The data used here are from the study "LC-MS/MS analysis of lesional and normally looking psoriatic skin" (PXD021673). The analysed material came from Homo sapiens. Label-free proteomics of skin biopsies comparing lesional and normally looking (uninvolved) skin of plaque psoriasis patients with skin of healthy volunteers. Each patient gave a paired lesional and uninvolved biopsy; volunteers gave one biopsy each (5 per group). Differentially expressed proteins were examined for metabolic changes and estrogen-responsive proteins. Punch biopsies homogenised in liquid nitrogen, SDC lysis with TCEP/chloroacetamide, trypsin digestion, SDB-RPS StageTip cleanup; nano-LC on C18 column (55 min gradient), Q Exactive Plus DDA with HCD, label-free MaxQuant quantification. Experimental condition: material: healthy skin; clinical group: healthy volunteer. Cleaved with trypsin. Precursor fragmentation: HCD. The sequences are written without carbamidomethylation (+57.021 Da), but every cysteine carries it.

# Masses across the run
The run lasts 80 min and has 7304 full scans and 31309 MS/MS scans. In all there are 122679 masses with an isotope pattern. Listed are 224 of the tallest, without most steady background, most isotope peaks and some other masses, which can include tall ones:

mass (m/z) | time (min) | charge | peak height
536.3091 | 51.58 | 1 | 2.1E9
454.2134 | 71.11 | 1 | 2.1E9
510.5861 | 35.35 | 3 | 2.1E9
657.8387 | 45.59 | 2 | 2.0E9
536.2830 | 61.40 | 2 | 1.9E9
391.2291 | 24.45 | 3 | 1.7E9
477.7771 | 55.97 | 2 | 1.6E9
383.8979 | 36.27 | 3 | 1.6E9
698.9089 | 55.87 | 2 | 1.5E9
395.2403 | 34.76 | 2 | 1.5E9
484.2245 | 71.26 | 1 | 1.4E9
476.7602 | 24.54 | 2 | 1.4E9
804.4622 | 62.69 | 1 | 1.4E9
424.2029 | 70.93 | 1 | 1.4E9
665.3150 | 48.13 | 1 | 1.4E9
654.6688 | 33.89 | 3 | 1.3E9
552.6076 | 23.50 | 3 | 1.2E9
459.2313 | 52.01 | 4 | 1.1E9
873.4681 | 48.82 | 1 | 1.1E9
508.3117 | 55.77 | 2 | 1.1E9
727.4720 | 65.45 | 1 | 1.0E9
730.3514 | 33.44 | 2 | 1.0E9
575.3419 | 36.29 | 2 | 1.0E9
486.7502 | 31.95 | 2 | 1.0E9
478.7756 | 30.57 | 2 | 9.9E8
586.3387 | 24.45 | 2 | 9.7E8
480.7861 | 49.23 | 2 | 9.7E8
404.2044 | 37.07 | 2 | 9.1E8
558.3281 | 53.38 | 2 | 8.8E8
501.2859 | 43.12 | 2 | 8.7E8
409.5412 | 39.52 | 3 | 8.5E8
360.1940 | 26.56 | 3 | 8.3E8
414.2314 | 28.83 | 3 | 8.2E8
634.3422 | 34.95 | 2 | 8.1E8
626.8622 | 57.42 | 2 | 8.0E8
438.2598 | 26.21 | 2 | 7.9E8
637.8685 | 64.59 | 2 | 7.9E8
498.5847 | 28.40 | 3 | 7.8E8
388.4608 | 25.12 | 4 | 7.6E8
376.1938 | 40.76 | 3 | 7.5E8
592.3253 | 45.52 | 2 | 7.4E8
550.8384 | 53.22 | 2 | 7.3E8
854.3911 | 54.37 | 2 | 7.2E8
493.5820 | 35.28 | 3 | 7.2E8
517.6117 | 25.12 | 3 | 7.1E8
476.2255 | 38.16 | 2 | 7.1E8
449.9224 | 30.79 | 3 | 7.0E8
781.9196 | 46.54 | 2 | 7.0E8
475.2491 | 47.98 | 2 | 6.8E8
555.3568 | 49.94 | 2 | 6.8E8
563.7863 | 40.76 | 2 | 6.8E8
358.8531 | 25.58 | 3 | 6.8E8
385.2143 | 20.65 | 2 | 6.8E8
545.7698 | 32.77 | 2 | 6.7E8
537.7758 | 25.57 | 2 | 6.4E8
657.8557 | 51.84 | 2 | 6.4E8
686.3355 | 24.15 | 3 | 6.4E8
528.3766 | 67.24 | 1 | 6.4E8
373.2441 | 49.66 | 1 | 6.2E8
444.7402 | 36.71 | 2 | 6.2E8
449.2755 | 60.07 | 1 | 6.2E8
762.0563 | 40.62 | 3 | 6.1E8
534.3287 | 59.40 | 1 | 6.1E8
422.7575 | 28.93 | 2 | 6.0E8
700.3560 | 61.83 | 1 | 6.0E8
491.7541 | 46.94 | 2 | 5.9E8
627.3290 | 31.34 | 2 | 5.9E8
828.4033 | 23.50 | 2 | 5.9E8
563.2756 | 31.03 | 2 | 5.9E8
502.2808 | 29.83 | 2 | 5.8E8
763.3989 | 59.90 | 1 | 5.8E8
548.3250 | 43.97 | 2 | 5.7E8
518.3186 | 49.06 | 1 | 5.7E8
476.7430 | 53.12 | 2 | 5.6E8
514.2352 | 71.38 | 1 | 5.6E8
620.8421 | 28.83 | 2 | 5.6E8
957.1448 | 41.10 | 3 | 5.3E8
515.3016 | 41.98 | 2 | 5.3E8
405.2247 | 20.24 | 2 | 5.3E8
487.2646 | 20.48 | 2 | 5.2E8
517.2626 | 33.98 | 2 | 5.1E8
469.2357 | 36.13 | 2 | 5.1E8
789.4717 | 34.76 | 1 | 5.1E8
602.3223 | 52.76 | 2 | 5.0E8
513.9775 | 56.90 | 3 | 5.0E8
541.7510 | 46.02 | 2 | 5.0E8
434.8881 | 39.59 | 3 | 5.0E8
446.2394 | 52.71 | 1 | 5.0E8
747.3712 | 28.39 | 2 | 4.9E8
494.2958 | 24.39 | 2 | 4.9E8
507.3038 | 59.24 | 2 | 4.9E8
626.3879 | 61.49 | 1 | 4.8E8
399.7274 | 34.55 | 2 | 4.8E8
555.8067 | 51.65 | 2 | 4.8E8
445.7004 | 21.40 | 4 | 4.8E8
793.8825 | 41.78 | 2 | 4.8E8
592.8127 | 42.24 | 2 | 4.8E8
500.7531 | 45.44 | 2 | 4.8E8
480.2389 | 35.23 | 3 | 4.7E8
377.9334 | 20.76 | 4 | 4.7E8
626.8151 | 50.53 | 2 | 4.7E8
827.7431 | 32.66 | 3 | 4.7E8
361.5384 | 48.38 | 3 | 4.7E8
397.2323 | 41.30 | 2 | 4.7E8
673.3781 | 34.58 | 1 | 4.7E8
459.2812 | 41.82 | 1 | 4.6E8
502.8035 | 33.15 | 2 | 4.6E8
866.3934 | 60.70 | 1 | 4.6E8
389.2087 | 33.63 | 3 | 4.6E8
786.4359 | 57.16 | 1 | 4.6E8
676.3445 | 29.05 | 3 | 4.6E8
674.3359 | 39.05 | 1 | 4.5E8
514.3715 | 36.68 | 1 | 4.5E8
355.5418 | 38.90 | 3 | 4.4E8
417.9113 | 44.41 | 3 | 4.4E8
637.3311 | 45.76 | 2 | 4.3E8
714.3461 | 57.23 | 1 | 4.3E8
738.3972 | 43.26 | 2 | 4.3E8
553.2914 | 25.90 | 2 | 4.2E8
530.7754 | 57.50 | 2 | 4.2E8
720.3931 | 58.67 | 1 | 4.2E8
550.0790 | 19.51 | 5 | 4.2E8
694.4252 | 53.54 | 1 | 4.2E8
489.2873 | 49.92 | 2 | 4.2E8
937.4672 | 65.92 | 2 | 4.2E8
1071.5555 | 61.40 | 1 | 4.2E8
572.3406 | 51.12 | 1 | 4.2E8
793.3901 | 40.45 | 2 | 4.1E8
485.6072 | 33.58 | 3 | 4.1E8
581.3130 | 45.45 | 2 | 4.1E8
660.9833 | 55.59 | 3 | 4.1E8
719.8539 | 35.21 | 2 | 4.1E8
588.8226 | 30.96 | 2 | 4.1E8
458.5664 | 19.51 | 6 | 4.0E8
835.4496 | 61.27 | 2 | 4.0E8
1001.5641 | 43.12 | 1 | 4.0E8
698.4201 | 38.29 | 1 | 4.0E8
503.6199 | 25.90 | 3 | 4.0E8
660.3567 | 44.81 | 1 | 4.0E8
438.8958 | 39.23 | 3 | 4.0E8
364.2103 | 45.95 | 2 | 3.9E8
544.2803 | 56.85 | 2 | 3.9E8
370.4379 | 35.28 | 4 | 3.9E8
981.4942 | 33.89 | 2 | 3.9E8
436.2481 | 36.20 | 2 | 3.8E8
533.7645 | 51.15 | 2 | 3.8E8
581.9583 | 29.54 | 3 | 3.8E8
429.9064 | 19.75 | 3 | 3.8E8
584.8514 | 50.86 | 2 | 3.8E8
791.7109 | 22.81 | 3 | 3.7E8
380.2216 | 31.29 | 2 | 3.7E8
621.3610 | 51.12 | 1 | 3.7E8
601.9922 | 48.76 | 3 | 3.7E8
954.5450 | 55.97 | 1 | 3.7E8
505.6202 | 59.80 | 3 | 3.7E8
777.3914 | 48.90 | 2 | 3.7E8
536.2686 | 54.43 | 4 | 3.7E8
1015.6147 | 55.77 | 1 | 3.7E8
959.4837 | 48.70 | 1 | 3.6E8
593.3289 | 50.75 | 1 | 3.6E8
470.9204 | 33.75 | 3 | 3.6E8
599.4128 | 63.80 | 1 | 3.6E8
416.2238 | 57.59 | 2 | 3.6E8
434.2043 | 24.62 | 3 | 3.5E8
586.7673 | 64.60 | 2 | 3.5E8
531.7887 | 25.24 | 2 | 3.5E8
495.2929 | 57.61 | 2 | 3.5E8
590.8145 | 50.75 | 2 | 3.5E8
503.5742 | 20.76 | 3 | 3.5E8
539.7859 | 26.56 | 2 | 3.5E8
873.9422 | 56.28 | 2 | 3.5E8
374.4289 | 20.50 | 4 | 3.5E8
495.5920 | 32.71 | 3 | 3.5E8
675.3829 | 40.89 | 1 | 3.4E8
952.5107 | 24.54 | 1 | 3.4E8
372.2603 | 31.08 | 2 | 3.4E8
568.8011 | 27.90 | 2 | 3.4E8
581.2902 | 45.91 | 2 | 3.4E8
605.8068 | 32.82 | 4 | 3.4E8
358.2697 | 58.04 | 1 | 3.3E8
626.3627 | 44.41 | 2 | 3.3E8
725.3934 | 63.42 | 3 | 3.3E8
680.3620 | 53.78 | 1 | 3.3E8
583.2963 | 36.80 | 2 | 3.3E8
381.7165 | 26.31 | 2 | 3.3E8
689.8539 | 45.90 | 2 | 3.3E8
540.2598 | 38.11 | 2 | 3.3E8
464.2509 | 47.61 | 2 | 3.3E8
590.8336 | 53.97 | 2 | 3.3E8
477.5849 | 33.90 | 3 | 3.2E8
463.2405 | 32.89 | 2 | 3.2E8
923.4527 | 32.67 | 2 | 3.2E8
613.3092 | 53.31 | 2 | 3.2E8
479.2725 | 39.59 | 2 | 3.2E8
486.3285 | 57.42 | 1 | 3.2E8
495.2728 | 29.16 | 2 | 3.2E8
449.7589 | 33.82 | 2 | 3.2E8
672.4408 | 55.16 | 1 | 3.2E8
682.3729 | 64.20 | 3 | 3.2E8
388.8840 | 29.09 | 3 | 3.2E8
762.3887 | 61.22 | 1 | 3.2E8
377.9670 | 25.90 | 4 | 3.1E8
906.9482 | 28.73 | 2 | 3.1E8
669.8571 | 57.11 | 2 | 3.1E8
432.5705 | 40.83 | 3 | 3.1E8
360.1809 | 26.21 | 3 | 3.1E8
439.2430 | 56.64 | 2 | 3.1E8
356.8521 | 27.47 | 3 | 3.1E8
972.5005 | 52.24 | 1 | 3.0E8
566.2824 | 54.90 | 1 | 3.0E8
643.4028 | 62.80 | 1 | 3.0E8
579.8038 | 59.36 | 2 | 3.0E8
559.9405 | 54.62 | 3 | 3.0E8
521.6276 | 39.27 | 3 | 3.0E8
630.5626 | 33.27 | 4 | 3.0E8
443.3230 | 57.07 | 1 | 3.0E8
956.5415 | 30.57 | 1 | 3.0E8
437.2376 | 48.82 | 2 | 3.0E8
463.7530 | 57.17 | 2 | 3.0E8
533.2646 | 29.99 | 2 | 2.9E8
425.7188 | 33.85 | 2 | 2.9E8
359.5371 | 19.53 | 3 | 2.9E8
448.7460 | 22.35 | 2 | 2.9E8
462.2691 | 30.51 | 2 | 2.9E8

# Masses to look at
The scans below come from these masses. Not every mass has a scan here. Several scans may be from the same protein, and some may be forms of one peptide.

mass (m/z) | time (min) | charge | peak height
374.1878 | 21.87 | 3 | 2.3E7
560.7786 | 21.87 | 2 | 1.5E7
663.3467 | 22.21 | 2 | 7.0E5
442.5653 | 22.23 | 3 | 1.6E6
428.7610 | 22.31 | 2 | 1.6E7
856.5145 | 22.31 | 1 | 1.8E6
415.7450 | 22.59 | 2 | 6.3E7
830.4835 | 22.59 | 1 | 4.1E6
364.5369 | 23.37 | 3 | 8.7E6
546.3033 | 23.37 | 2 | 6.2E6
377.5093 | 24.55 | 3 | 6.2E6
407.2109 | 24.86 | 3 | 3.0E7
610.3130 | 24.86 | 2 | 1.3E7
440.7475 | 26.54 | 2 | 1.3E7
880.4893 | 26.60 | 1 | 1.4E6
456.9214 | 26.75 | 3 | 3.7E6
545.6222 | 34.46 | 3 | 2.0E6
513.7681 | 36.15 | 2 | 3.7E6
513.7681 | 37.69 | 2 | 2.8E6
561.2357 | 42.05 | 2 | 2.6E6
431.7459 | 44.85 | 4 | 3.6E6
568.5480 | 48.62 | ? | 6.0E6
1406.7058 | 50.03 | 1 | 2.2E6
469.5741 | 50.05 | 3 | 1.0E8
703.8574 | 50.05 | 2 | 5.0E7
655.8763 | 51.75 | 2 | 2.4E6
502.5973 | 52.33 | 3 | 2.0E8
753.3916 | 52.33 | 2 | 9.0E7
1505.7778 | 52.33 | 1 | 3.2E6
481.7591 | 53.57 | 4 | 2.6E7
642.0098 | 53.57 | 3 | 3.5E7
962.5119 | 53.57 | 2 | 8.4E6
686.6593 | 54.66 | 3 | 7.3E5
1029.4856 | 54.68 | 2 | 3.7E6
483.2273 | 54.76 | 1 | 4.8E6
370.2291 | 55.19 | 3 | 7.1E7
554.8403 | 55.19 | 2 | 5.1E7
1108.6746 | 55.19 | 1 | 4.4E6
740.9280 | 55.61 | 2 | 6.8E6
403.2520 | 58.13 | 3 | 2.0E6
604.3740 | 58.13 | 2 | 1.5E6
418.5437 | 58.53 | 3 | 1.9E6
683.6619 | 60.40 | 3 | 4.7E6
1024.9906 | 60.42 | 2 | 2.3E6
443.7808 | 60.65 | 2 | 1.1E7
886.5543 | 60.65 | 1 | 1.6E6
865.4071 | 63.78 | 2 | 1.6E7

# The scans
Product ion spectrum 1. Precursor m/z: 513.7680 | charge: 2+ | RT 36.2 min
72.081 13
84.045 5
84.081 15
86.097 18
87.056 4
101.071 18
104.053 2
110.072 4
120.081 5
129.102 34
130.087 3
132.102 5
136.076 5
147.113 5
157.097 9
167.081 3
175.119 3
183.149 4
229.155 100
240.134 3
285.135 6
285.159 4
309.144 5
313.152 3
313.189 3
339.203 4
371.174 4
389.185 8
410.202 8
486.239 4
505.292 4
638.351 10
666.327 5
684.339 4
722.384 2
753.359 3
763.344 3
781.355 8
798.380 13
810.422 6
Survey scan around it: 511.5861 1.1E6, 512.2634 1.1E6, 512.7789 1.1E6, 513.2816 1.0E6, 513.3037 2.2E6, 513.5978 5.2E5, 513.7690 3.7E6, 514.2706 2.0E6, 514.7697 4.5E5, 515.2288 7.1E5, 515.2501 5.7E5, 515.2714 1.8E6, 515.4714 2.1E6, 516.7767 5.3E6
Fragment ions:
132.102,y1 +I
229.155,y2 +P
638.351,y6
389.185,b3 +KEM
486.239,b4 +P
684.339,b6 +PT
798.380,b7 +N
240.134,b2-H2O
371.174,b3-H2O
666.327,b6-H2O
781.355,b7-NH3
313.152,int PTN
410.202,int PPTN
84.045,Imm-E-H2O
84.081,Imm-K-NH3
86.097,Imm-L/I
87.056,Imm-N
104.053,Imm-M
Ranked matches:
#1 KEMPPTNPI [99%]
Protein: 14-3-3 protein sigma (SFN, P31947)

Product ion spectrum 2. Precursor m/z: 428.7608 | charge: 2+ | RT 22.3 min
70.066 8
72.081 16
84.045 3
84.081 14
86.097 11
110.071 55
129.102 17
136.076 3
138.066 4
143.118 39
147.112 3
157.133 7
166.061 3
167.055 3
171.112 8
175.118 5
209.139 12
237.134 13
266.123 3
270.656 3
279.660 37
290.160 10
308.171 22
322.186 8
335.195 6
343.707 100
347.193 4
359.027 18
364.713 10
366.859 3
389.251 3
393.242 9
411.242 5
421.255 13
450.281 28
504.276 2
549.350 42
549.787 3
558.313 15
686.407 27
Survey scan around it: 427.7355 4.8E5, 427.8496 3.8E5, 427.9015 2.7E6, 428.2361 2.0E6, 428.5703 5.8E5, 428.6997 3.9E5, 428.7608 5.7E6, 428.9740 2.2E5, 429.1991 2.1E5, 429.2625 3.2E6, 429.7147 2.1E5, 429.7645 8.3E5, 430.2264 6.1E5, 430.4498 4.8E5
Fragment ions:
147.112,y1 +K
450.281,y3 +FR
549.350,y4 +V
686.407,y5 +H
343.707,y5 2+
393.242,y6 2+ +V
171.112,b2 +AV
308.171,b3 +H
129.102,y1-H2O
335.195,y5-NH3 2+
290.160,b3-H2O
347.193,b6-NH3 2+
143.118,a2
209.139,int VH-CO
237.134,int VH
72.081,Imm-V
84.081,Imm-K-NH3
110.071,Imm-H
Ranked matches:
#1 AVHVFRK [98%]
Protein: Transthyretin (TTR, P02766)

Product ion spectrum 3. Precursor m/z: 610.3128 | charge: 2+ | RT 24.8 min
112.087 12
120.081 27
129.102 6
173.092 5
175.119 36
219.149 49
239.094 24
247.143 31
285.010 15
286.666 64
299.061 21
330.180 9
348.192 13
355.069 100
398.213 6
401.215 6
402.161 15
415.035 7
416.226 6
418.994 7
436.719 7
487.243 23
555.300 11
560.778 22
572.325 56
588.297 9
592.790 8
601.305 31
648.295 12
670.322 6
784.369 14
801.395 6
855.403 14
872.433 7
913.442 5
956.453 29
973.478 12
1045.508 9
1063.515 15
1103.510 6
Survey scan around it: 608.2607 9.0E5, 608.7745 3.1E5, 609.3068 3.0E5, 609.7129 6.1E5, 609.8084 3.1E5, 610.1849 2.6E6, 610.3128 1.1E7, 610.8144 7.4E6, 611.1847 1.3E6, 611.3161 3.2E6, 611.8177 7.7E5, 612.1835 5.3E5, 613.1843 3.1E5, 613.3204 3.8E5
Fragment ions:
175.119,y1 +R
572.325,y5
286.666,y5 2+
801.395,y7 +ND
872.433,y8 +A
436.719,y8 2+
973.478,y9 +T
487.243,y9 2+
560.778,y10 2+ +F
247.143,b2 +VF
348.192,b3 +T
648.295,b6 +AND
1045.508,b10
555.300,y5-NH3
670.322,y6-NH3
784.369,y7-NH3
855.403,y8-NH3
956.453,y9-NH3
330.180,b3-H2O
401.215,b4-H2O
219.149,a2
601.305,precursor-H2O 2+
173.092,int TA
398.213,int SGPR
402.161,int TAND
112.087,Imm-R-NH3
120.081,Imm-F
Ranked matches:
#1 VFTANDSGPRR [99%]
Protein: Transthyretin (TTR, P02766)

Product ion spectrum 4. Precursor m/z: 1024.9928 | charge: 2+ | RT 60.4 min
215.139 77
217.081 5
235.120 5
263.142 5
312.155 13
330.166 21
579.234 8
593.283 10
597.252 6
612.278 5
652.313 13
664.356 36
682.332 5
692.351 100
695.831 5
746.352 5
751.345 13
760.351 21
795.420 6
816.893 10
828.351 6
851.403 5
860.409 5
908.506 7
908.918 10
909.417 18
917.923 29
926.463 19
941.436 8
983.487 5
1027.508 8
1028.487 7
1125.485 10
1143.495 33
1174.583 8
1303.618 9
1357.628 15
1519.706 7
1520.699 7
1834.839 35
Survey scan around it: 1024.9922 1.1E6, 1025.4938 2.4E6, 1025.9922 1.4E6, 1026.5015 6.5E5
Fragment ions:
215.139,y2 +PV
330.166,y3 +D
746.352,y7
1357.628,y12
593.283,b4
692.351,b5 +V
926.463,b7 +PH
1027.508,b8 +T
1174.583,b9 +F
1303.618,b10 +E
652.313,b10 2+
695.831,b11 2+ +S
1519.706,b12 +E
760.351,b12 2+
816.893,b13 2+ +L
860.409,b14 2+ +S
1834.839,b15 +D
917.923,b15 2+
312.155,y3-H2O
751.345,b12-H2O 2+
851.403,b14-H2O 2+
908.918,b15-H2O 2+
909.417,b15-NH3 2+
664.356,a5
217.081,int ES
235.120,int PH
612.278,int PHTFE
1520.699,b12 iso1
Ranked matches:
#1 YRSWVPHTFESELSDPV [99%]
Protein: Alpha-1B-glycoprotein (A1BG, P04217)

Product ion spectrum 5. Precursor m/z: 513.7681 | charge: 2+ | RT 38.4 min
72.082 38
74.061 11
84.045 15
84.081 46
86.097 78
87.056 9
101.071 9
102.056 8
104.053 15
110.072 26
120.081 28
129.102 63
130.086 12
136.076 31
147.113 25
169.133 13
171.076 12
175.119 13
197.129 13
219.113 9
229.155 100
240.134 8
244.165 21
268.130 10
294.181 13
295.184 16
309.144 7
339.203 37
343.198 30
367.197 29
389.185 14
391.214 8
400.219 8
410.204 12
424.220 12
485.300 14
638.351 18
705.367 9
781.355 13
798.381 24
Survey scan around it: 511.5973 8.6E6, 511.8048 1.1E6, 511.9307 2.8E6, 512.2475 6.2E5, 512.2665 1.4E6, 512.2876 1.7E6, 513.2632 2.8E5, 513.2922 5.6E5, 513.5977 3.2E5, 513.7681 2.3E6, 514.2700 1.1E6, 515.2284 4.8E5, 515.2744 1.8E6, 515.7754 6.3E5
Fragment ions:
229.155,y2 +PI
343.198,y3 +N
638.351,y6 +PPT
389.185,b3 +KEM
798.381,b7
240.134,b2-H2O
781.355,b7-NH3
410.204,int PPTN
74.061,Imm-T
84.045,Imm-E-H2O
84.081,Imm-K-NH3
86.097,Imm-L/I
87.056,Imm-N
102.056,Imm-E
104.053,Imm-M
Ranked matches:
#1 KEMPPTNPI [45%]
Protein: 14-3-3 protein sigma (SFN, P31947), if the peptide is right

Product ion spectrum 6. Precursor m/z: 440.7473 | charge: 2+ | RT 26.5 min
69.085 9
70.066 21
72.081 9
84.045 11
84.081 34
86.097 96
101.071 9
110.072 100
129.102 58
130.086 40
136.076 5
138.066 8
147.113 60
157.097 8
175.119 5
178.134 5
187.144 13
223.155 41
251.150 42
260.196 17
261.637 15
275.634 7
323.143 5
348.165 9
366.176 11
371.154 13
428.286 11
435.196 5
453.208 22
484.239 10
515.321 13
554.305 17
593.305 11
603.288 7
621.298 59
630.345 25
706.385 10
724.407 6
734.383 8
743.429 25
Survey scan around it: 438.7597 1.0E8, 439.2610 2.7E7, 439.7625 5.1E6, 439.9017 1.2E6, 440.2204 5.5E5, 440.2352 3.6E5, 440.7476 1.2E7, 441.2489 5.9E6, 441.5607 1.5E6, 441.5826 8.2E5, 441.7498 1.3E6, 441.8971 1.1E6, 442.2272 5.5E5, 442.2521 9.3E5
Fragment ions:
147.113,y1 +K
260.196,y2 +I
428.286,y4 +PA
515.321,y5 +S
630.345,y6 +D
743.429,y7 +L
251.150,b2 +HL
366.176,b3 +D
453.208,b4 +S
275.634,b5 2+ +P
621.298,b6 +A
734.383,b7 +I
129.102,y1-H2O
130.086,y1-NH3
348.165,b3-H2O
435.196,b4-H2O
603.288,b6-H2O
223.155,a2
593.305,a6
706.385,a7
371.154,int DSPA
70.066,Imm-P
84.081,Imm-K-NH3
86.097,Imm-L/I
110.072,Imm-H
Ranked matches:
#1 HLDSPAIK [99%]
Protein: Alpha-1B-glycoprotein (A1BG, P04217)

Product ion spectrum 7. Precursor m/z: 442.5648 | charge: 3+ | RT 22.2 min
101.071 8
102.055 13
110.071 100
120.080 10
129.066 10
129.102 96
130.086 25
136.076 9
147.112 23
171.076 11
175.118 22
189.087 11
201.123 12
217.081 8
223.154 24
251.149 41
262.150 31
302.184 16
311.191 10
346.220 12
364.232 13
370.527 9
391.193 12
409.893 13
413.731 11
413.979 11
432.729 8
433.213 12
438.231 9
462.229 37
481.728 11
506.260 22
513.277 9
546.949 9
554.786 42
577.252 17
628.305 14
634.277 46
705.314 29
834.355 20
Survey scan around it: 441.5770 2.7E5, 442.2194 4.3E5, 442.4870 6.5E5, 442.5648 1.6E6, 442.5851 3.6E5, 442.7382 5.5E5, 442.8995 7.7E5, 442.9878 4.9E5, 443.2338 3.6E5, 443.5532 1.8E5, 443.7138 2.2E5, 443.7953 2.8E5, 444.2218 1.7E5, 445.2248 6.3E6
Fragment ions:
175.118,y1 +R
262.150,y2 +S
391.193,y3 +E
462.229,y4 +A
577.252,y5 +D
634.277,y6 +G
705.314,y7 +A
834.355,y8 +E
481.728,y9 2+ +K
251.149,b2 +HL
364.232,b3 +I
311.191,b5 2+ +KE
432.729,b8 2+ +AGD
346.220,b3-H2O
302.184,b5-H2O 2+
223.154,a2
101.071,int AG-CO
129.066,int AG
189.087,int ES-CO
217.081,int ES
102.055,Imm-E
110.071,Imm-H
Ranked matches:
#1 HLIKEAGDAESR [99%]
Protein: 14-3-3 protein sigma (SFN, P31947)

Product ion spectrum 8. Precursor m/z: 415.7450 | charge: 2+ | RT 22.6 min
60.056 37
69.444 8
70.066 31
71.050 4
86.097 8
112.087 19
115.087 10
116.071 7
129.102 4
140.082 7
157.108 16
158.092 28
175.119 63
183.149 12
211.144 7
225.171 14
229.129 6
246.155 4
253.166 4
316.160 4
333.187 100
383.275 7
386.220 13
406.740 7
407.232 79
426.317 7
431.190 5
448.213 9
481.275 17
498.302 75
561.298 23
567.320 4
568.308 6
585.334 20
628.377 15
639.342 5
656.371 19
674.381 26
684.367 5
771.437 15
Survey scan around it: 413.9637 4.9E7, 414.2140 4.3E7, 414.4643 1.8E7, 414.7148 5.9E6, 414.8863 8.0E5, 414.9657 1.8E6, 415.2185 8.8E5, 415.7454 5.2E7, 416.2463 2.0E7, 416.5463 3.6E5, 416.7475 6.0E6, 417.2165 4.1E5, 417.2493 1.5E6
Fragment ions:
175.119,y1 +R
246.155,y2 +A
333.187,y3 +S
448.213,y4 +D
561.298,y5 +I
674.381,y6 +I
383.275,b3 +RII
498.302,b4 +D
585.334,b5 +S
656.371,b6 +A
157.108,y1-H2O
158.092,y1-NH3
229.129,y2-NH3
316.160,y3-NH3
431.190,y4-NH3
253.166,b2-NH3
481.275,b4-NH3
567.320,b5-H2O
568.308,b5-NH3
639.342,b6-NH3
628.377,a6
406.740,precursor-H2O 2+
407.232,precursor-NH3 2+
86.097,Imm-L/I
112.087,Imm-R-NH3
Ranked matches:
#1 RIIDSAR [99%]
Protein: 14-3-3 protein sigma (SFN, P31947)

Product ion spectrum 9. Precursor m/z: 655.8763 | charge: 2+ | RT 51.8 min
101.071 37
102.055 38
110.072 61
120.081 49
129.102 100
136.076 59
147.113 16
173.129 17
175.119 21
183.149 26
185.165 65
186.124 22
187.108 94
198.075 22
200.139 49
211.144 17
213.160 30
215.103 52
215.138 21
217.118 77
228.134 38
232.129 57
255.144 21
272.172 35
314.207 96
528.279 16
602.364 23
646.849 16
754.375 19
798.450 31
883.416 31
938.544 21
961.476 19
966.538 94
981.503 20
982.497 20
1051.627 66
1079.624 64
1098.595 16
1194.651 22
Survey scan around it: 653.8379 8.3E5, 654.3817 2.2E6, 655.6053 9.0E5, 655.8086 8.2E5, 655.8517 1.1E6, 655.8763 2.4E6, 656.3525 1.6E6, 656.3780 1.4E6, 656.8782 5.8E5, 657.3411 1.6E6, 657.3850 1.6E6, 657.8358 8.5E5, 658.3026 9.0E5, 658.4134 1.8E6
Fragment ions:
232.129,y2 +NV
1098.595,y11
213.160,b2 +VL
798.450,b8
966.538,b10 +PA
1079.624,b11 +I
215.103,y2-NH3
1194.651,y12-NH3
185.165,a2
938.544,a10
1051.627,a11
Ranked matches:
#1 VLDAVRGSPAINV [75%]
Protein: Transthyretin (TTR, P02766), if the peptide is right

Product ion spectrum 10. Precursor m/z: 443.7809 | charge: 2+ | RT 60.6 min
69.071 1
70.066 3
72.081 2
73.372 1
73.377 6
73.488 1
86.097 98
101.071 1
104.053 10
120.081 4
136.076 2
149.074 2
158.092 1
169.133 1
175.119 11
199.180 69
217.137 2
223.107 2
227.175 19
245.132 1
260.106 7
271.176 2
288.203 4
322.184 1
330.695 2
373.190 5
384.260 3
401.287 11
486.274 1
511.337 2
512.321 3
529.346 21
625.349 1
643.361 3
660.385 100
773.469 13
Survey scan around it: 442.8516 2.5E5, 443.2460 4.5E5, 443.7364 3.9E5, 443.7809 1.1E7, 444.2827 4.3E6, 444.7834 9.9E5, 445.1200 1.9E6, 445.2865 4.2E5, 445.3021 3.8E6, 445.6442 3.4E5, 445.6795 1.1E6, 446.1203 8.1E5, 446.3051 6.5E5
Fragment ions:
175.119,y1 +R
288.203,y2 +L
401.287,y3 +L
529.346,y4 +Q
660.385,y5 +M
330.695,y5 2+
773.469,y6 +I
227.175,b2 +LI
486.274,b4 +MQ
158.092,y1-NH3
271.176,y2-NH3
384.260,y3-NH3
511.337,y4-H2O
512.321,y4-NH3
643.361,y5-NH3
322.184,y5-NH3 2+
199.180,a2
217.137,int IM-CO
245.132,int IM
260.106,int MQ
373.190,int IMQ
86.097,Imm-L/I
101.071,Imm-Q
104.053,Imm-M
Ranked matches:
#1 LIMQLLR [99%]
Protein: 14-3-3 protein sigma (SFN, P31947) (or a close relative)

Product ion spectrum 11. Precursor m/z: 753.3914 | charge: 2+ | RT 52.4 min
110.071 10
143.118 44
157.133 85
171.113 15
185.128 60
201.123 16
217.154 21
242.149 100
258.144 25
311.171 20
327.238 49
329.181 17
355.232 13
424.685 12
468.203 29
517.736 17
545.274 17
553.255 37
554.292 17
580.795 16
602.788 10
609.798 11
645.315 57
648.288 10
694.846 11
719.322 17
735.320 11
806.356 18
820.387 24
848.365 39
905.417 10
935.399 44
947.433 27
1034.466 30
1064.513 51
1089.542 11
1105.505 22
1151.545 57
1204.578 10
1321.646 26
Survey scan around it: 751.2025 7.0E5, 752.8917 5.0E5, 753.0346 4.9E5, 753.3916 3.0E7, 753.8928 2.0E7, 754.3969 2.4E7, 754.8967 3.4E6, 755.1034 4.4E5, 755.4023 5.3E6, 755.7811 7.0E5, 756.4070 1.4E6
Fragment ions:
217.154,y2 +VV
554.292,y5 +HAE
820.387,y7 +HE
1064.513,y9 +PF
1151.545,y10 +S
1321.646,y12 +GI
185.128,b2 +AL
242.149,b3 +G
355.232,b4 +I
1089.542,b10
545.274,b10 2+
580.795,b11 2+ +A
645.315,b12 2+ +E
694.846,b13 2+ +V
157.133,a2
327.238,a4
143.118,int LG-CO
171.113,int LG
201.123,int IS
258.144,int GIS
648.288,int PFHEH
719.322,int PFHEHA
110.071,Imm-H
Ranked matches:
#1 ALGISPFHEHAEVV [99%]
Protein: Transthyretin (TTR, P02766)

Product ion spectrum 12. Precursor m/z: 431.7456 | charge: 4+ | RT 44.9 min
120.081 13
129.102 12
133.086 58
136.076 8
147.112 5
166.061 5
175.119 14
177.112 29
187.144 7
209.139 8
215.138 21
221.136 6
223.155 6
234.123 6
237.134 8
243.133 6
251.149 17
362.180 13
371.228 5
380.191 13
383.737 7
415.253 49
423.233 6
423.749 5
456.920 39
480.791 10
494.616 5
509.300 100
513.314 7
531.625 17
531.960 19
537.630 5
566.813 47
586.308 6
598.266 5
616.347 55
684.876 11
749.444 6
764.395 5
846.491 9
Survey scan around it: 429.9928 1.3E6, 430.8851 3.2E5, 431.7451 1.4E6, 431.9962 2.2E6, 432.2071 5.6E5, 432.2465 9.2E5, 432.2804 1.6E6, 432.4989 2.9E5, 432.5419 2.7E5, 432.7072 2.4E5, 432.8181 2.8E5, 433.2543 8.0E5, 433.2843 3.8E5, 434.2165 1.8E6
Fragment ions:
175.119,y1 +R
513.314,y4 +PQL
383.737,y6 2+ +PR
480.791,y8 2+ +PP
509.300,y9 2+ +G
566.813,y10 2+ +D
616.347,y11 2+ +V
684.876,y12 2+ +H
456.920,y12 3+
494.616,y13 3+ +L
537.630,y14 3+ +E
243.133,b2 +LE
764.395,b7
749.444,y6-NH3
846.491,y7-NH3
423.749,y7-NH3 2+
215.138,a2
209.139,int HV-CO
223.155,int LH-CO
237.134,int HV
251.149,int LH
362.180,int ELH-H2O
380.191,int ELH
Ranked matches:
#1 LELHVDGPPPRPQLR [99%]
Protein: Alpha-1B-glycoprotein (A1BG, P04217)

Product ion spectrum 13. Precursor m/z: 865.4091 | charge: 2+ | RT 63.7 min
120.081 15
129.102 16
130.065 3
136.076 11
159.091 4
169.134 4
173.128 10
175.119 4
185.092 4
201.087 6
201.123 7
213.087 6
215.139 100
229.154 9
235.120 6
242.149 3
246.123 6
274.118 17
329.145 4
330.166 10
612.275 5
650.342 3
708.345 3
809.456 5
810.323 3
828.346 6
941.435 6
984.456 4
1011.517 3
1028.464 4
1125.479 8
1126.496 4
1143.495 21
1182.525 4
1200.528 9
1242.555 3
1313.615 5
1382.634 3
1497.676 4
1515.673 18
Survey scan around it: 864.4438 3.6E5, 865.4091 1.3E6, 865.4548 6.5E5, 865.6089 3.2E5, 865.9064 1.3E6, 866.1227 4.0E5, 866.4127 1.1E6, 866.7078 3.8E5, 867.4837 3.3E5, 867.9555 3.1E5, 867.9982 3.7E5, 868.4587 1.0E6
Relative to scan 4, this peptide measures about 319.17 Da lighter. Shared peaks include scan 4's y2 and y3. Moved by the same mass: scan 4's b4 to 274.118 (b2 here), b8 to 708.345 (b6 here), b10 to 984.456 (b8 here), b12 to 1200.528 (b10 here), b15 to 1515.673 (b13 here).
Fragment ions:
215.139,y2 +PV
330.166,y3 +D
274.118,b2 +SW
708.345,b6
984.456,b8 +FE
1200.528,b10 +SE
1313.615,b11 +L
1515.673,b13 +SD
1242.555,y11-H2O
1182.525,b10-H2O
1382.634,b12-H2O
1497.676,b13-H2O
246.123,a2
173.128,int LS-CO
185.092,int DP-CO
201.123,int LS
213.087,int DP
235.120,int PH
612.275,int PHTFE
120.081,Imm-F
159.091,Imm-W
Ranked matches:
#1 SWVPHTFESELSDPV [99%]
Protein: Alpha-1B-glycoprotein (A1BG, P04217)

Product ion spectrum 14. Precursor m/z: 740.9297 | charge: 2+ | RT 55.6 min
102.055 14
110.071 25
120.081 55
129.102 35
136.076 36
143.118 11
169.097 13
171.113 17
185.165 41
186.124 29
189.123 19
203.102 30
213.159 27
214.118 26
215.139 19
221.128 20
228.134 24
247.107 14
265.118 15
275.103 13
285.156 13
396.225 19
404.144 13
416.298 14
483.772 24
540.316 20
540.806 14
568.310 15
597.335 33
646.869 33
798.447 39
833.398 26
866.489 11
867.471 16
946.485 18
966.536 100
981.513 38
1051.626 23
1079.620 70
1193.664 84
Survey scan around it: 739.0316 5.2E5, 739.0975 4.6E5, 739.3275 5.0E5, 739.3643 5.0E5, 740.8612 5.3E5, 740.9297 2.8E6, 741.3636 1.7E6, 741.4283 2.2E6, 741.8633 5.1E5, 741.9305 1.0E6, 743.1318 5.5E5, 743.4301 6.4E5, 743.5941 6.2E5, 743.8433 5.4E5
Fragment ions:
189.123,y2 +AV
213.159,b2 +VL
798.447,b8
966.536,b10 +PA
483.772,b10 2+
1079.620,b11 +I
540.316,b11 2+
1193.664,b12 +N
597.335,b12 2+
646.869,b13 2+ +V
171.113,y2-H2O
185.165,a2
1051.626,a11
169.097,int PA
186.124,int NV-CO
214.118,int NV
228.134,int IN
285.156,int NVA
396.225,int PAIN
Ranked matches:
#1 VLDAVRGSPAINVAV [85%]
Protein: Transthyretin (TTR, P02766)

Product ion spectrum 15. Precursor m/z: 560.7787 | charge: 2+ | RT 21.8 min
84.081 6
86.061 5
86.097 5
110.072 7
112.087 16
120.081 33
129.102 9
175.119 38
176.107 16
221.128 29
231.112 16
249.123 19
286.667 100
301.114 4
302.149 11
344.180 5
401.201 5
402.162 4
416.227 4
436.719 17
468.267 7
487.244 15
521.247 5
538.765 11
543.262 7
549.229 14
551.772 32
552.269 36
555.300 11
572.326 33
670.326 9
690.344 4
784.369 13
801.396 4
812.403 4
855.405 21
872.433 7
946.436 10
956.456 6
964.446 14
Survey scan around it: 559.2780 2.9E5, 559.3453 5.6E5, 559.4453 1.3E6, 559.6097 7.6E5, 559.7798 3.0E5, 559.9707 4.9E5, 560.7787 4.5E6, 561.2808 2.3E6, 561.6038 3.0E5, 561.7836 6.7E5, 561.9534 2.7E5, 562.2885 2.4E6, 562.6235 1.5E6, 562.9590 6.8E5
Against scan 3, the neutral mass is about 99.07 Da lighter. The peaks in common include that scan's y1, y5, y5 2+, y7, y8, y8 2+ and y9 2+. Moved by the same mass: that scan's b3 to 249.123 (b2 here), b6 to 549.229 (b5 here), b10 to 946.436 (b9 here).
Fragment ions:
175.119,y1 +R
572.326,y5
286.667,y5 2+
344.180,y6 2+ +D
801.396,y7 +N
401.201,y7 2+
872.433,y8 +A
436.719,y8 2+
487.244,y9 2+ +T
249.123,b2 +FT
549.229,b5 +AND
946.436,b9
468.267,y4-NH3
555.300,y5-NH3
670.326,y6-NH3
784.369,y7-NH3
855.405,y8-NH3
956.456,y9-NH3
231.112,b2-H2O
302.149,b3-H2O
221.128,a2
551.772,precursor-H2O 2+
552.269,precursor-NH3 2+
301.114,int AND
402.162,int TAND
112.087,Imm-R-NH3
120.081,Imm-F
Ranked matches:
#1 FTANDSGPRR [99%]
Protein: Transthyretin (TTR, P02766)

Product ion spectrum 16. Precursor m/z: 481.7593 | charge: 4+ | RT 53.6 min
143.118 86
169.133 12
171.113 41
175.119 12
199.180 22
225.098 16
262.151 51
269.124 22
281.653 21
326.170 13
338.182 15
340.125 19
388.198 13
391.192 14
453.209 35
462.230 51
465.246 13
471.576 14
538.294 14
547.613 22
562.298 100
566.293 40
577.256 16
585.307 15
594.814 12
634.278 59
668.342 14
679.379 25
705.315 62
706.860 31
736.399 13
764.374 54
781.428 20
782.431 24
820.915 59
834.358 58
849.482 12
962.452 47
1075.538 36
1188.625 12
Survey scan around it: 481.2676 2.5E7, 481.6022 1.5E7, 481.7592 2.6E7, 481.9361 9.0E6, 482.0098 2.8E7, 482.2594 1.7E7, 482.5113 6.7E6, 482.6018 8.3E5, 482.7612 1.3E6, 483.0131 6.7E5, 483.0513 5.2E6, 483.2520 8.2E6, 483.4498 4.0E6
Against scan 7, the neutral mass is about 598.34 Da heavier. Recurring here: scan 7's y1, y2, y3, y4, y5, y6, y7 and y8. Shifted by that mass: scan 7's b2 to 849.482 (b8 here).
Fragment ions:
175.119,y1 +R
262.151,y2 +S
391.192,y3 +E
462.230,y4 +A
577.256,y5 +D
634.278,y6 +G
705.315,y7 +A
834.358,y8 +E
962.452,y9 +K
1075.538,y10 +I
1188.625,y11 +L
594.814,y11 2+
706.860,y13 2+ +SH
471.576,y13 3+
764.374,y14 2+ +D
820.915,y15 2+ +L
547.613,y15 3+
585.307,y16 3+ +L
171.113,b2 +LG
736.399,b7
849.482,b8 +L
143.118,a2
225.098,int SH
338.182,int SHL
340.125,int DSH
453.209,int LDSH
Ranked matches:
#1 LGLLDSHLIKEAGDAESR [99%]
Protein: 14-3-3 protein sigma (SFN, P31947)

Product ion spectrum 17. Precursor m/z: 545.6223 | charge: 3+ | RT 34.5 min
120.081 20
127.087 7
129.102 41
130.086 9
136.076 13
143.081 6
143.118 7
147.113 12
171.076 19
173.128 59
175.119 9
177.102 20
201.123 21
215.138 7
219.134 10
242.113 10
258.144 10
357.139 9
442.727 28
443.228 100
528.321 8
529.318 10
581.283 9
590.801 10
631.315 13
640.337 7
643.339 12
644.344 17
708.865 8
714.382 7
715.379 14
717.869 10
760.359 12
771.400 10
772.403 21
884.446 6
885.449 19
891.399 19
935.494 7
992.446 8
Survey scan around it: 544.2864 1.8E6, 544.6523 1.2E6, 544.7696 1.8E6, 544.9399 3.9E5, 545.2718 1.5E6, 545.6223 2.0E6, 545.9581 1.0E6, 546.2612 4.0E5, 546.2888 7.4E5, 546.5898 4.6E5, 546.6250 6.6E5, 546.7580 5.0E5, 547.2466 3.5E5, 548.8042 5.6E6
Fragment ions: no assignments
Ranked matches: not identified

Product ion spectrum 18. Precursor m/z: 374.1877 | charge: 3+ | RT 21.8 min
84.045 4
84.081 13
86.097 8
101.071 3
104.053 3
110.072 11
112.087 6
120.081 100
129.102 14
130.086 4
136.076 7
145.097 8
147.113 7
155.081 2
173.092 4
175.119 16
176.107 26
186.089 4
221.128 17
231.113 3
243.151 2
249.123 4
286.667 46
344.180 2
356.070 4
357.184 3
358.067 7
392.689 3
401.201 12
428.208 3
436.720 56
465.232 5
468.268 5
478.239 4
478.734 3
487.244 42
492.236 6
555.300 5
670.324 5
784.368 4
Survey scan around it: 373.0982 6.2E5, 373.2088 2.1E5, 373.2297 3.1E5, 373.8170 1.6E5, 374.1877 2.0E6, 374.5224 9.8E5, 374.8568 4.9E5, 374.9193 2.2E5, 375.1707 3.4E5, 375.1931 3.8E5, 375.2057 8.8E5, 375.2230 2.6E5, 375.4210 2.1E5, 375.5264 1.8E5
The same neutral mass as scan 15, in a different charge state and at about the same time. The peaks in common include that scan's b2, y1, y5 2+, y6 2+, y7 2+, y8 2+ and y9 2+.
Fragment ions:
175.119,y1 +R
243.151,y4 2+ +GPR
286.667,y5 2+ +S
344.180,y6 2+ +D
401.201,y7 2+ +N
436.720,y8 2+ +A
487.244,y9 2+ +T
249.123,b2 +FT
468.268,y4-NH3
555.300,y5-NH3
670.324,y6-NH3
784.368,y7-NH3
392.689,y7-NH3 2+
428.208,y8-NH3 2+
478.239,y9-H2O 2+
478.734,y9-NH3 2+
231.113,b2-H2O
221.128,a2
145.097,int TA-CO
155.081,int GP
173.092,int TA
112.087,Imm-R-NH3
120.081,Imm-F
Ranked matches:
#1 FTANDSGPRR [99%]
Protein: Transthyretin (TTR, P02766)

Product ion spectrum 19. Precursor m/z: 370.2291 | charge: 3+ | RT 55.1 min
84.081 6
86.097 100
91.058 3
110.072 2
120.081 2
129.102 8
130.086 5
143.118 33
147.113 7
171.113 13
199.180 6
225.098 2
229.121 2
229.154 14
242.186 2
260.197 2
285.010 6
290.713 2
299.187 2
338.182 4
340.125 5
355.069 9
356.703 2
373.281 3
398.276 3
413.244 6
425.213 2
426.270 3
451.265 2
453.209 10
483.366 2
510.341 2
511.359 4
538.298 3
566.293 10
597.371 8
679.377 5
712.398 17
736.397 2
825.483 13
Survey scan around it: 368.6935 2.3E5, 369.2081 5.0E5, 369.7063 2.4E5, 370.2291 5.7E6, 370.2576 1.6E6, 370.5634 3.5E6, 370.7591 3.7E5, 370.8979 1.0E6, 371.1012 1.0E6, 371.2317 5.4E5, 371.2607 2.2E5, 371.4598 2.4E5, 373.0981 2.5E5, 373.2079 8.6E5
Compared with scan 16, this peptide measures about 815.34 Da lighter. Recurring here: scan 16's b2 and b7. Shifted by that mass, divided by the ion's charge: scan 16's y9 to 147.113 (y1 here), y10 to 260.197 (y2 here), y11 to 373.281 (y3 here), y13 2+ to 299.187 (y5 2+ here), y14 2+ to 356.703 (y6 2+ here).
Fragment ions:
147.113,y1 +K
260.197,y2 +I
373.281,y3 +L
510.341,y4 +H
597.371,y5 +S
299.187,y5 2+
712.398,y6 +D
356.703,y6 2+
825.483,y7 +L
413.244,y7 2+
171.113,b2 +LG
736.397,b7
129.102,y1-H2O
130.086,y1-NH3
242.186,y2-H2O
143.118,a2
225.098,int SH
338.182,int SHL
340.125,int DSH
451.265,int SHLI
453.209,int LDSH
84.081,Imm-K-NH3
86.097,Imm-L/I
110.072,Imm-H
Ranked matches:
#1 LGLLDSHLIK [99%]
Protein: 14-3-3 protein sigma (SFN, P31947)

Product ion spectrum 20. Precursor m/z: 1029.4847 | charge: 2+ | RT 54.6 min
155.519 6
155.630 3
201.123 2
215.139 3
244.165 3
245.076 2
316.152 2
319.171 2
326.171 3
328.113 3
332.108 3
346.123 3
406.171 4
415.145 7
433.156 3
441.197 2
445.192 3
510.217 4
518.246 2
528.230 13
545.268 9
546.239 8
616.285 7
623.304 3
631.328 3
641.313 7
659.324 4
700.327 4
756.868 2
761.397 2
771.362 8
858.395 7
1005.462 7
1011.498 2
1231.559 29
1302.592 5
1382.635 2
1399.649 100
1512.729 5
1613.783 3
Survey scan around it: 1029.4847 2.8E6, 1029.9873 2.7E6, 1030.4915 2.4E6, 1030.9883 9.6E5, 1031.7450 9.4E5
Fragment ions:
319.171,y3 +SGR
545.268,y5 +PE
771.362,y7 +PE
858.395,y8 +S
1005.462,y9 +F
1231.559,y11 +PE
616.285,y11 2+
1302.592,y12 +A
1399.649,y13 +P
700.327,y13 2+
1512.729,y14 +L
756.868,y14 2+
1613.783,y15 +T
201.123,b2 +LS
316.152,b3 +D
445.192,b4 +E
546.239,b5 +T
659.324,b6 +L
528.230,b5-H2O
641.313,b6-H2O
518.246,a5
631.328,a6
215.139,int TL
245.076,int DE
328.113,int DET-H2O
332.108,int SDE
346.123,int DET
433.156,int SDET
Ranked matches:
#1 LSDETLPAPEFSPEPESGR [99%]
Protein: Alpha-1B-glycoprotein (A1BG, P04217)

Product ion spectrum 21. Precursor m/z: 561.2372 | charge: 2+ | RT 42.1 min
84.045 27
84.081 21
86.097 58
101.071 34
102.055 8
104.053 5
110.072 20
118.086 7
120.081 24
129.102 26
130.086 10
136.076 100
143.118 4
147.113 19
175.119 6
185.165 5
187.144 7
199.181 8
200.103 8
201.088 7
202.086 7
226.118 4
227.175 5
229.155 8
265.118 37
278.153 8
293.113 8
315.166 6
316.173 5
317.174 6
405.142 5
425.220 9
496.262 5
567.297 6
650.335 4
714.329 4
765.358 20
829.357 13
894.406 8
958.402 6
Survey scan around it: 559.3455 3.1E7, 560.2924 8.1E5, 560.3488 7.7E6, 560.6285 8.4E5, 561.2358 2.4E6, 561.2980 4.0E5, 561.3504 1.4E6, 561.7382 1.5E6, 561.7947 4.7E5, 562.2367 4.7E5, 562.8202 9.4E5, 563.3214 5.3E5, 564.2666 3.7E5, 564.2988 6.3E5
Fragment ions:
147.113,y1 +K
278.153,y2 +M
425.220,y3 +F
496.262,y4 +A
567.297,y5 +A
714.329,y6 +M[Oxidation]
829.357,y7 +D
958.402,y8 +E
293.113,b2 +YE
129.102,y1-H2O
130.086,y1-NH3
650.335,y6-CH4SO
765.358,y7-CH4SO
894.406,y8-CH4SO
265.118,a2
405.142,int DM[Oxidation]AA
84.045,Imm-E-H2O
84.081,Imm-K-NH3
102.055,Imm-E
104.053,Imm-M
120.081,Imm-F
136.076,Imm-Y
Ranked matches:
#1 YEDM[Oxidation]AAFMK [99%]
Protein: 14-3-3 protein sigma (SFN, P31947)

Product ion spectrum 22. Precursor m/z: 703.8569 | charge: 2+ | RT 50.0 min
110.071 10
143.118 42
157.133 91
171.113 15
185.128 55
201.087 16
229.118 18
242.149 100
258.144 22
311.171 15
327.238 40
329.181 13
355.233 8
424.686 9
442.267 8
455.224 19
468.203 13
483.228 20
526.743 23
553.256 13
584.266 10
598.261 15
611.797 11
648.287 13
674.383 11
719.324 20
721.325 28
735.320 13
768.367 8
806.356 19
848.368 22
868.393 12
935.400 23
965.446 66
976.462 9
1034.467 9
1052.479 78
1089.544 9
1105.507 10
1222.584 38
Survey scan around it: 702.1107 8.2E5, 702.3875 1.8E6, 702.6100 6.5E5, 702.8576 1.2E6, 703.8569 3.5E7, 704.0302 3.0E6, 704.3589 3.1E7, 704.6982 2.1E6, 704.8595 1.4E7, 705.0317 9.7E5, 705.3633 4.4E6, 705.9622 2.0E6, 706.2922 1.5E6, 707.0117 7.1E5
Compared with scan 11, this peptide measures about 99.07 Da lighter. Recurring here: scan 11's b2, b3, b4 and b10. Shifted by that mass: that scan's y5 to 455.224 (y4 here), y7 to 721.325 (y6 here), y9 to 965.446 (y8 here), y10 to 1052.479 (y9 here), y12 to 1222.584 (y11 here).
Fragment ions:
455.224,y4
584.266,y5 +E
721.325,y6 +H
868.393,y7 +F
965.446,y8 +P
483.228,y8 2+
1052.479,y9 +S
526.743,y9 2+
1222.584,y11 +GI
611.797,y11 2+
185.128,b2 +AL
242.149,b3 +G
355.233,b4 +I
442.267,b5 +S
1089.544,b10
229.118,y2-H2O
1034.467,y9-H2O
157.133,a2
327.238,a4
143.118,int LG-CO
171.113,int LG
201.087,int AE
258.144,int GIS
648.287,int PFHEH
719.324,int PFHEHA
110.071,Imm-H
Ranked matches:
#1 ALGISPFHEHAEV [99%]
Protein: Transthyretin (TTR, P02766)

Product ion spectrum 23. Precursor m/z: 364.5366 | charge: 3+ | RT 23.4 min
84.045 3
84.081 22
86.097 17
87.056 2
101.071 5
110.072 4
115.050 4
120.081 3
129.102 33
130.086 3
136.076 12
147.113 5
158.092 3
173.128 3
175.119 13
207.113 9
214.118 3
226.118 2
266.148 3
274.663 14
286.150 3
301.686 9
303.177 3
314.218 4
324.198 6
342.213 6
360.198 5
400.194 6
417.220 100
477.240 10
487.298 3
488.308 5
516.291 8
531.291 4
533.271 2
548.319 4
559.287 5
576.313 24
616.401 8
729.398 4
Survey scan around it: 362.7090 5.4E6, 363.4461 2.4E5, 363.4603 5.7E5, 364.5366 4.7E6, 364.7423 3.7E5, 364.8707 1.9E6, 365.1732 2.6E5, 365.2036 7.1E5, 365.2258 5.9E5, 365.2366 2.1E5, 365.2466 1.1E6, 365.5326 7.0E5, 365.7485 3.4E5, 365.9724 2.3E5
Fragment ions:
175.119,y1 +R
303.177,y2 +Q
360.198,y3 +G
417.220,y4 +G
516.291,y5 +V
729.398,y7 +NV
477.240,b4
576.313,b5 +V
158.092,y1-NH3
286.150,y2-NH3
400.194,y4-NH3
559.287,b5-NH3
207.113,a2
548.319,a5
115.050,int GG
214.118,int NV
342.213,int KNV
84.045,Imm-Q-NH3
84.081,Imm-K-NH3
87.056,Imm-N
101.071,Imm-Q
136.076,Imm-Y
Ranked matches:
#1 AYKNVVGGQR [99%]
Protein: 14-3-3 protein sigma (SFN, P31947)

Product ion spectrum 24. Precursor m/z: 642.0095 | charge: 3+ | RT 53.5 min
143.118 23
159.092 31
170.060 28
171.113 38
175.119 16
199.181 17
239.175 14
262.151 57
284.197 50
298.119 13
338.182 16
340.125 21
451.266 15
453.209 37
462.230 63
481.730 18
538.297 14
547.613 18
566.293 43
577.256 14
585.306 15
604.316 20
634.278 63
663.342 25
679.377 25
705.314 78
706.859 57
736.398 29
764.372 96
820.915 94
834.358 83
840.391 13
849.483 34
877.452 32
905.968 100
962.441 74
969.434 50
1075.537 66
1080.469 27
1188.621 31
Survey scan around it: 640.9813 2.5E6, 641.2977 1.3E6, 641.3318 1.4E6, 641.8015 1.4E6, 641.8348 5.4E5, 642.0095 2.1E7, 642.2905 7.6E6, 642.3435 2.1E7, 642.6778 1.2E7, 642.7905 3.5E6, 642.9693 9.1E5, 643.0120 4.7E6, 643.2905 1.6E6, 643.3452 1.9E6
The same neutral mass as scan 16, at another charge and at about the same time. The peaks in common include scan 16's y8, y10, y11, y13 2+, y14 2+, y15 2+, y15 3+ and y16 3+.
Fragment ions:
175.119,y1 +R
262.151,y2 +S
462.230,y4 +AE
577.256,y5 +D
634.278,y6 +G
705.314,y7 +A
834.358,y8 +E
481.730,y9 2+ +K
1075.537,y10 +I
1188.621,y11 +L
663.342,y12 2+ +H
706.859,y13 2+ +S
764.372,y14 2+ +D
820.915,y15 2+ +L
547.613,y15 3+
877.452,y16 2+ +L
585.306,y16 3+
905.968,y17 2+ +G
604.316,y17 3+
171.113,b2 +LG
284.197,b3 +L
736.398,b7
849.483,b8 +L
143.118,a2
338.182,int SHL
340.125,int DSH
451.266,int SHLI
453.209,int LDSH
Ranked matches:
#1 LGLLDSHLIKEAGDAESR [99%]
Protein: 14-3-3 protein sigma (SFN, P31947)

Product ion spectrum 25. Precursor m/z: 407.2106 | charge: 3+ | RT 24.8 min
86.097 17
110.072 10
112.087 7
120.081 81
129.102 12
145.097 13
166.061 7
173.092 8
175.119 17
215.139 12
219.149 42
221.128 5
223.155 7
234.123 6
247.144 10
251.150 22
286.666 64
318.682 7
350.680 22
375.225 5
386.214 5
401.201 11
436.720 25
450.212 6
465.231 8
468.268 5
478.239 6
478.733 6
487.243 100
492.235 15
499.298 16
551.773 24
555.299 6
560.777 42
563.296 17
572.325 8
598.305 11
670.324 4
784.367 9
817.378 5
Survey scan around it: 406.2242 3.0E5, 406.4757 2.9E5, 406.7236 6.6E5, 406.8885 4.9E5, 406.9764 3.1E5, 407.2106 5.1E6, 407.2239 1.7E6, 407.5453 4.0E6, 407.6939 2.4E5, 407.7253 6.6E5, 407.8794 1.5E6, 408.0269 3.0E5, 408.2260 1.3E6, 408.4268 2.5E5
Same neutral mass as scan 3, at another charge and at about the same time. The peaks in common include that scan's b2, y1, y5, y5 2+, y8 2+, y9 2+ and y10 2+.
Fragment ions:
175.119,y1 +R
572.325,y5
286.666,y5 2+
401.201,y7 2+ +ND
436.720,y8 2+ +A
487.243,y9 2+ +T
560.777,y10 2+ +F
247.144,b2 +VF
468.268,y4-NH3
555.299,y5-NH3
670.324,y6-NH3
784.367,y7-NH3
478.239,y9-H2O 2+
478.733,y9-NH3 2+
551.773,y10-H2O 2+
219.149,a2
145.097,int TA-CO
173.092,int TA
112.087,Imm-R-NH3
120.081,Imm-F
Ranked matches:
#1 VFTANDSGPRR [99%]
Protein: Transthyretin (TTR, P02766)

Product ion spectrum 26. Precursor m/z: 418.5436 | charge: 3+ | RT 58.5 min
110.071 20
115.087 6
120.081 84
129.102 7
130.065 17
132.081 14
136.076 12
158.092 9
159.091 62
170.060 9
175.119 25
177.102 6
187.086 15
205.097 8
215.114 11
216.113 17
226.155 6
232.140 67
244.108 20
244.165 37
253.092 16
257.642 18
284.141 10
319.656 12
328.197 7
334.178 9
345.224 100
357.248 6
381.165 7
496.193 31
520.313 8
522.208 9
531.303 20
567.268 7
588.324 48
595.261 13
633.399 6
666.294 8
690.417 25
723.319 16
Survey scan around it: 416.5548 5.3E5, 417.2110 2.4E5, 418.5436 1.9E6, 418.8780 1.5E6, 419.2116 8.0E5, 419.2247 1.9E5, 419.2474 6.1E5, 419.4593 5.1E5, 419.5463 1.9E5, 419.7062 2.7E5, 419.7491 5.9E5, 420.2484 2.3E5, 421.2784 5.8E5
Fragment ions:
175.119,y1 +R
232.140,y2 +G
345.224,y3 +L
531.303,y4 +W
588.324,y5 +G
244.108,b2 +GW
381.165,b3 +H
496.193,b4 +D
595.261,b5 +V
666.294,b6 +A
723.319,b7 +G
158.092,y1-NH3
215.114,y2-NH3
328.197,y3-NH3
257.642,y4-NH3 2+
216.113,a2
567.268,a5
253.092,int HD
110.071,Imm-H
159.091,Imm-W
Ranked matches:
#1 GWHDVAGWLGR [99%]
Protein: ATP-dependent 6-phosphofructokinase, liver type (PFKL, P17858)

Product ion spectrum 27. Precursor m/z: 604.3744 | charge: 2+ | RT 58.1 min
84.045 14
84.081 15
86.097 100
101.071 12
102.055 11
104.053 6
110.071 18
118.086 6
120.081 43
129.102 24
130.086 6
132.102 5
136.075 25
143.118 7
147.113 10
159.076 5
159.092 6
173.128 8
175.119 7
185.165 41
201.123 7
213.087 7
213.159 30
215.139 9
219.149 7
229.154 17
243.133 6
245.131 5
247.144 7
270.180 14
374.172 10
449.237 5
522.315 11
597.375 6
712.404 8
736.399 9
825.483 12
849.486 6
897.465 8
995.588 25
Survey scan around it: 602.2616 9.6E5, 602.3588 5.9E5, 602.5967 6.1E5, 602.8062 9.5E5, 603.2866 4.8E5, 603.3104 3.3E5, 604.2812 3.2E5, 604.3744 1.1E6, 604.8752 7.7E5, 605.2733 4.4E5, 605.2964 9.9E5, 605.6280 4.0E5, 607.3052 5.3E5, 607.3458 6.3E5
Compared with scan 19, the neutral mass is about 99.07 Da heavier. The peaks in common include scan 19's y1, y5, y6 and y7. Shifted by that mass: that scan's b2 to 270.180 (b3 here).
Fragment ions:
147.113,y1 +K
597.375,y5
712.404,y6 +D
825.483,y7 +L
995.588,y9 +GL
213.159,b2 +VL
270.180,b3 +G
129.102,y1-H2O
130.086,y1-NH3
522.315,b10-H2O 2+
185.165,a2
84.081,Imm-K-NH3
86.097,Imm-L/I
110.071,Imm-H
Ranked matches:
#1 VLGLLDSHLIK [99%]
Protein: 14-3-3 protein sigma (SFN, P31947)

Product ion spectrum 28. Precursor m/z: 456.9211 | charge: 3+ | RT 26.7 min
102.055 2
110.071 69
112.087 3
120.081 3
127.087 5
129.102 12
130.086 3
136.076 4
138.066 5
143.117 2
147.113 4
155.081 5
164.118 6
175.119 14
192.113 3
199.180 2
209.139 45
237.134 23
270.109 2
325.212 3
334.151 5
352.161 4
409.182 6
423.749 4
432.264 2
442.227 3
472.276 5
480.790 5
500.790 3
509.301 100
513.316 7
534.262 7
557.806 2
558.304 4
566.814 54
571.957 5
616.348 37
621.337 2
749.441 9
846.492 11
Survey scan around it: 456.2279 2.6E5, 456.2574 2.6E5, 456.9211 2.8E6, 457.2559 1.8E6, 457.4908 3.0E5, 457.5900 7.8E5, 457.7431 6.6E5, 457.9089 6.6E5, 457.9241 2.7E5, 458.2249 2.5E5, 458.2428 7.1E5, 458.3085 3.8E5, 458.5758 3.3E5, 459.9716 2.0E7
Against scan 12, this peptide measures about 355.21 Da lighter. Shared peaks include scan 12's y1, y4, y8 2+, y9 2+, y10 2+ and y11 2+. Moved by the same mass: scan 12's b7 to 409.182 (b4 here).
Fragment ions:
175.119,y1 +R
513.316,y4 +PQL
432.264,y7 2+ +PPR
480.790,y8 2+ +P
509.301,y9 2+ +G
566.814,y10 2+ +D
616.348,y11 2+ +V
237.134,b2 +HV
352.161,b3 +D
409.182,b4 +G
749.441,y6-NH3
846.492,y7-NH3
423.749,y7-NH3 2+
472.276,y8-NH3 2+
500.790,y9-NH3 2+
557.806,y10-H2O 2+
558.304,y10-NH3 2+
334.151,b3-H2O
209.139,a2
127.087,int GP-CO
155.081,int GP
270.109,int DGP
110.071,Imm-H
112.087,Imm-R-NH3
Ranked matches:
#1 HVDGPPPRPQLR [99%]
Protein: Alpha-1B-glycoprotein (A1BG, P04217)

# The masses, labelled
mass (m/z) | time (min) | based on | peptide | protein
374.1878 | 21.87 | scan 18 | FTANDSGPRR | TTR
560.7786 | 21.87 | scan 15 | FTANDSGPRR | TTR
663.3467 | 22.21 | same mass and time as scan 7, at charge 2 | HLIKEAGDAESR | SFN
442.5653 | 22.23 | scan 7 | HLIKEAGDAESR | SFN
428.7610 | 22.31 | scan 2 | AVHVFRK | TTR
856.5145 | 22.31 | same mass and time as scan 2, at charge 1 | AVHVFRK | TTR
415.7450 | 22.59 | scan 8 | RIIDSAR | SFN
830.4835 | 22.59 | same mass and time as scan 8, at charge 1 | RIIDSAR | SFN
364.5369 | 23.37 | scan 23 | AYKNVVGGQR | SFN
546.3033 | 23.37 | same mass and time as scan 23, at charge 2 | AYKNVVGGQR | SFN
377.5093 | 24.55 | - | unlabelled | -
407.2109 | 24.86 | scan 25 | VFTANDSGPRR | TTR
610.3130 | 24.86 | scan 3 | VFTANDSGPRR | TTR
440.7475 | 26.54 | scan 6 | HLDSPAIK | A1BG
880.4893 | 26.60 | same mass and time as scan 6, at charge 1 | HLDSPAIK | A1BG
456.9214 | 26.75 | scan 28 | HVDGPPPRPQLR | A1BG
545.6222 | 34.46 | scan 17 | unlabelled | -
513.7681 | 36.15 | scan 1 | KEMPPTNPI | SFN
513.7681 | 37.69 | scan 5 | KEMPPTNPI (only a guess) | SFN, if the peptide is right
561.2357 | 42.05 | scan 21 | YEDM[Oxidation]AAFMK | SFN
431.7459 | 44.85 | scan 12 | LELHVDGPPPRPQLR | A1BG
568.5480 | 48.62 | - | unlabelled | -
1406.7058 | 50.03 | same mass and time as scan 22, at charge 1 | ALGISPFHEHAEV | TTR
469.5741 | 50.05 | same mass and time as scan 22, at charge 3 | ALGISPFHEHAEV | TTR
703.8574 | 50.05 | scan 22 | ALGISPFHEHAEV | TTR
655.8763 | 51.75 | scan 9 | VLDAVRGSPAINV (uncertain) | TTR, if the peptide is right
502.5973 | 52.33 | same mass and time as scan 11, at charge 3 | ALGISPFHEHAEVV | TTR
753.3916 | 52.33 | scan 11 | ALGISPFHEHAEVV | TTR
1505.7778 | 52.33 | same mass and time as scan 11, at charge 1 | ALGISPFHEHAEVV | TTR
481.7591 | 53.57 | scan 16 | LGLLDSHLIKEAGDAESR | SFN
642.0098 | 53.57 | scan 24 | LGLLDSHLIKEAGDAESR | SFN
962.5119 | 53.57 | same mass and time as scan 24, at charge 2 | LGLLDSHLIKEAGDAESR | SFN
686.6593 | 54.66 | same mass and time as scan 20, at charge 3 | LSDETLPAPEFSPEPESGR | A1BG
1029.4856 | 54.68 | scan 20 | LSDETLPAPEFSPEPESGR | A1BG
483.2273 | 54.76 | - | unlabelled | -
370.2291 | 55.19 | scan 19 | LGLLDSHLIK | SFN
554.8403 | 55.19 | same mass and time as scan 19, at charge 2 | LGLLDSHLIK | SFN
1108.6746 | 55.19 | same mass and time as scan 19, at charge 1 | LGLLDSHLIK | SFN
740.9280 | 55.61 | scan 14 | VLDAVRGSPAINVAV | TTR
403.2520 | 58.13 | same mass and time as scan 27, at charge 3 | VLGLLDSHLIK | SFN
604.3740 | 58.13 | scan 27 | VLGLLDSHLIK | SFN
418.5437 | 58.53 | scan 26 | GWHDVAGWLGR | PFKL
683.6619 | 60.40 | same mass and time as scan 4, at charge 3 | YRSWVPHTFESELSDPV | A1BG
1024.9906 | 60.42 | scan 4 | YRSWVPHTFESELSDPV | A1BG
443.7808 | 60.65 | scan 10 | LIMQLLR | SFN (or a close relative)
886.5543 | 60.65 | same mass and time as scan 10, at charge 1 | LIMQLLR | SFN (or a close relative)
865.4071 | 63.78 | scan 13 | SWVPHTFESELSDPV | A1BG

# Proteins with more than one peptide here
- Scans 1, 7, 8, 10, 16, 19, 21, 23, 24 and 27: 9 peptides of 14-3-3 protein sigma (SFN, P31947). These scans cover residues 19-27, 47-56, 99-117, 142-148, 160-168 and 218-224 of its 248 residues. 1 of the peptides could also come from a close relative. Scan 5 may belong here too.
- Scans 2, 3, 11, 14, 15, 18, 22 and 25: 6 peptides of Transthyretin (TTR, P02766). These scans cover residues 36-55 and 101-124 of its 147 residues. Scan 9 may belong here too.
- Scans 4, 6, 12, 13, 20 and 28: 6 peptides of Alpha-1B-glycoprotein (A1BG, P04217). These scans cover residues 71-78, 301-319, 392-406 and 472-488 of its 495 residues.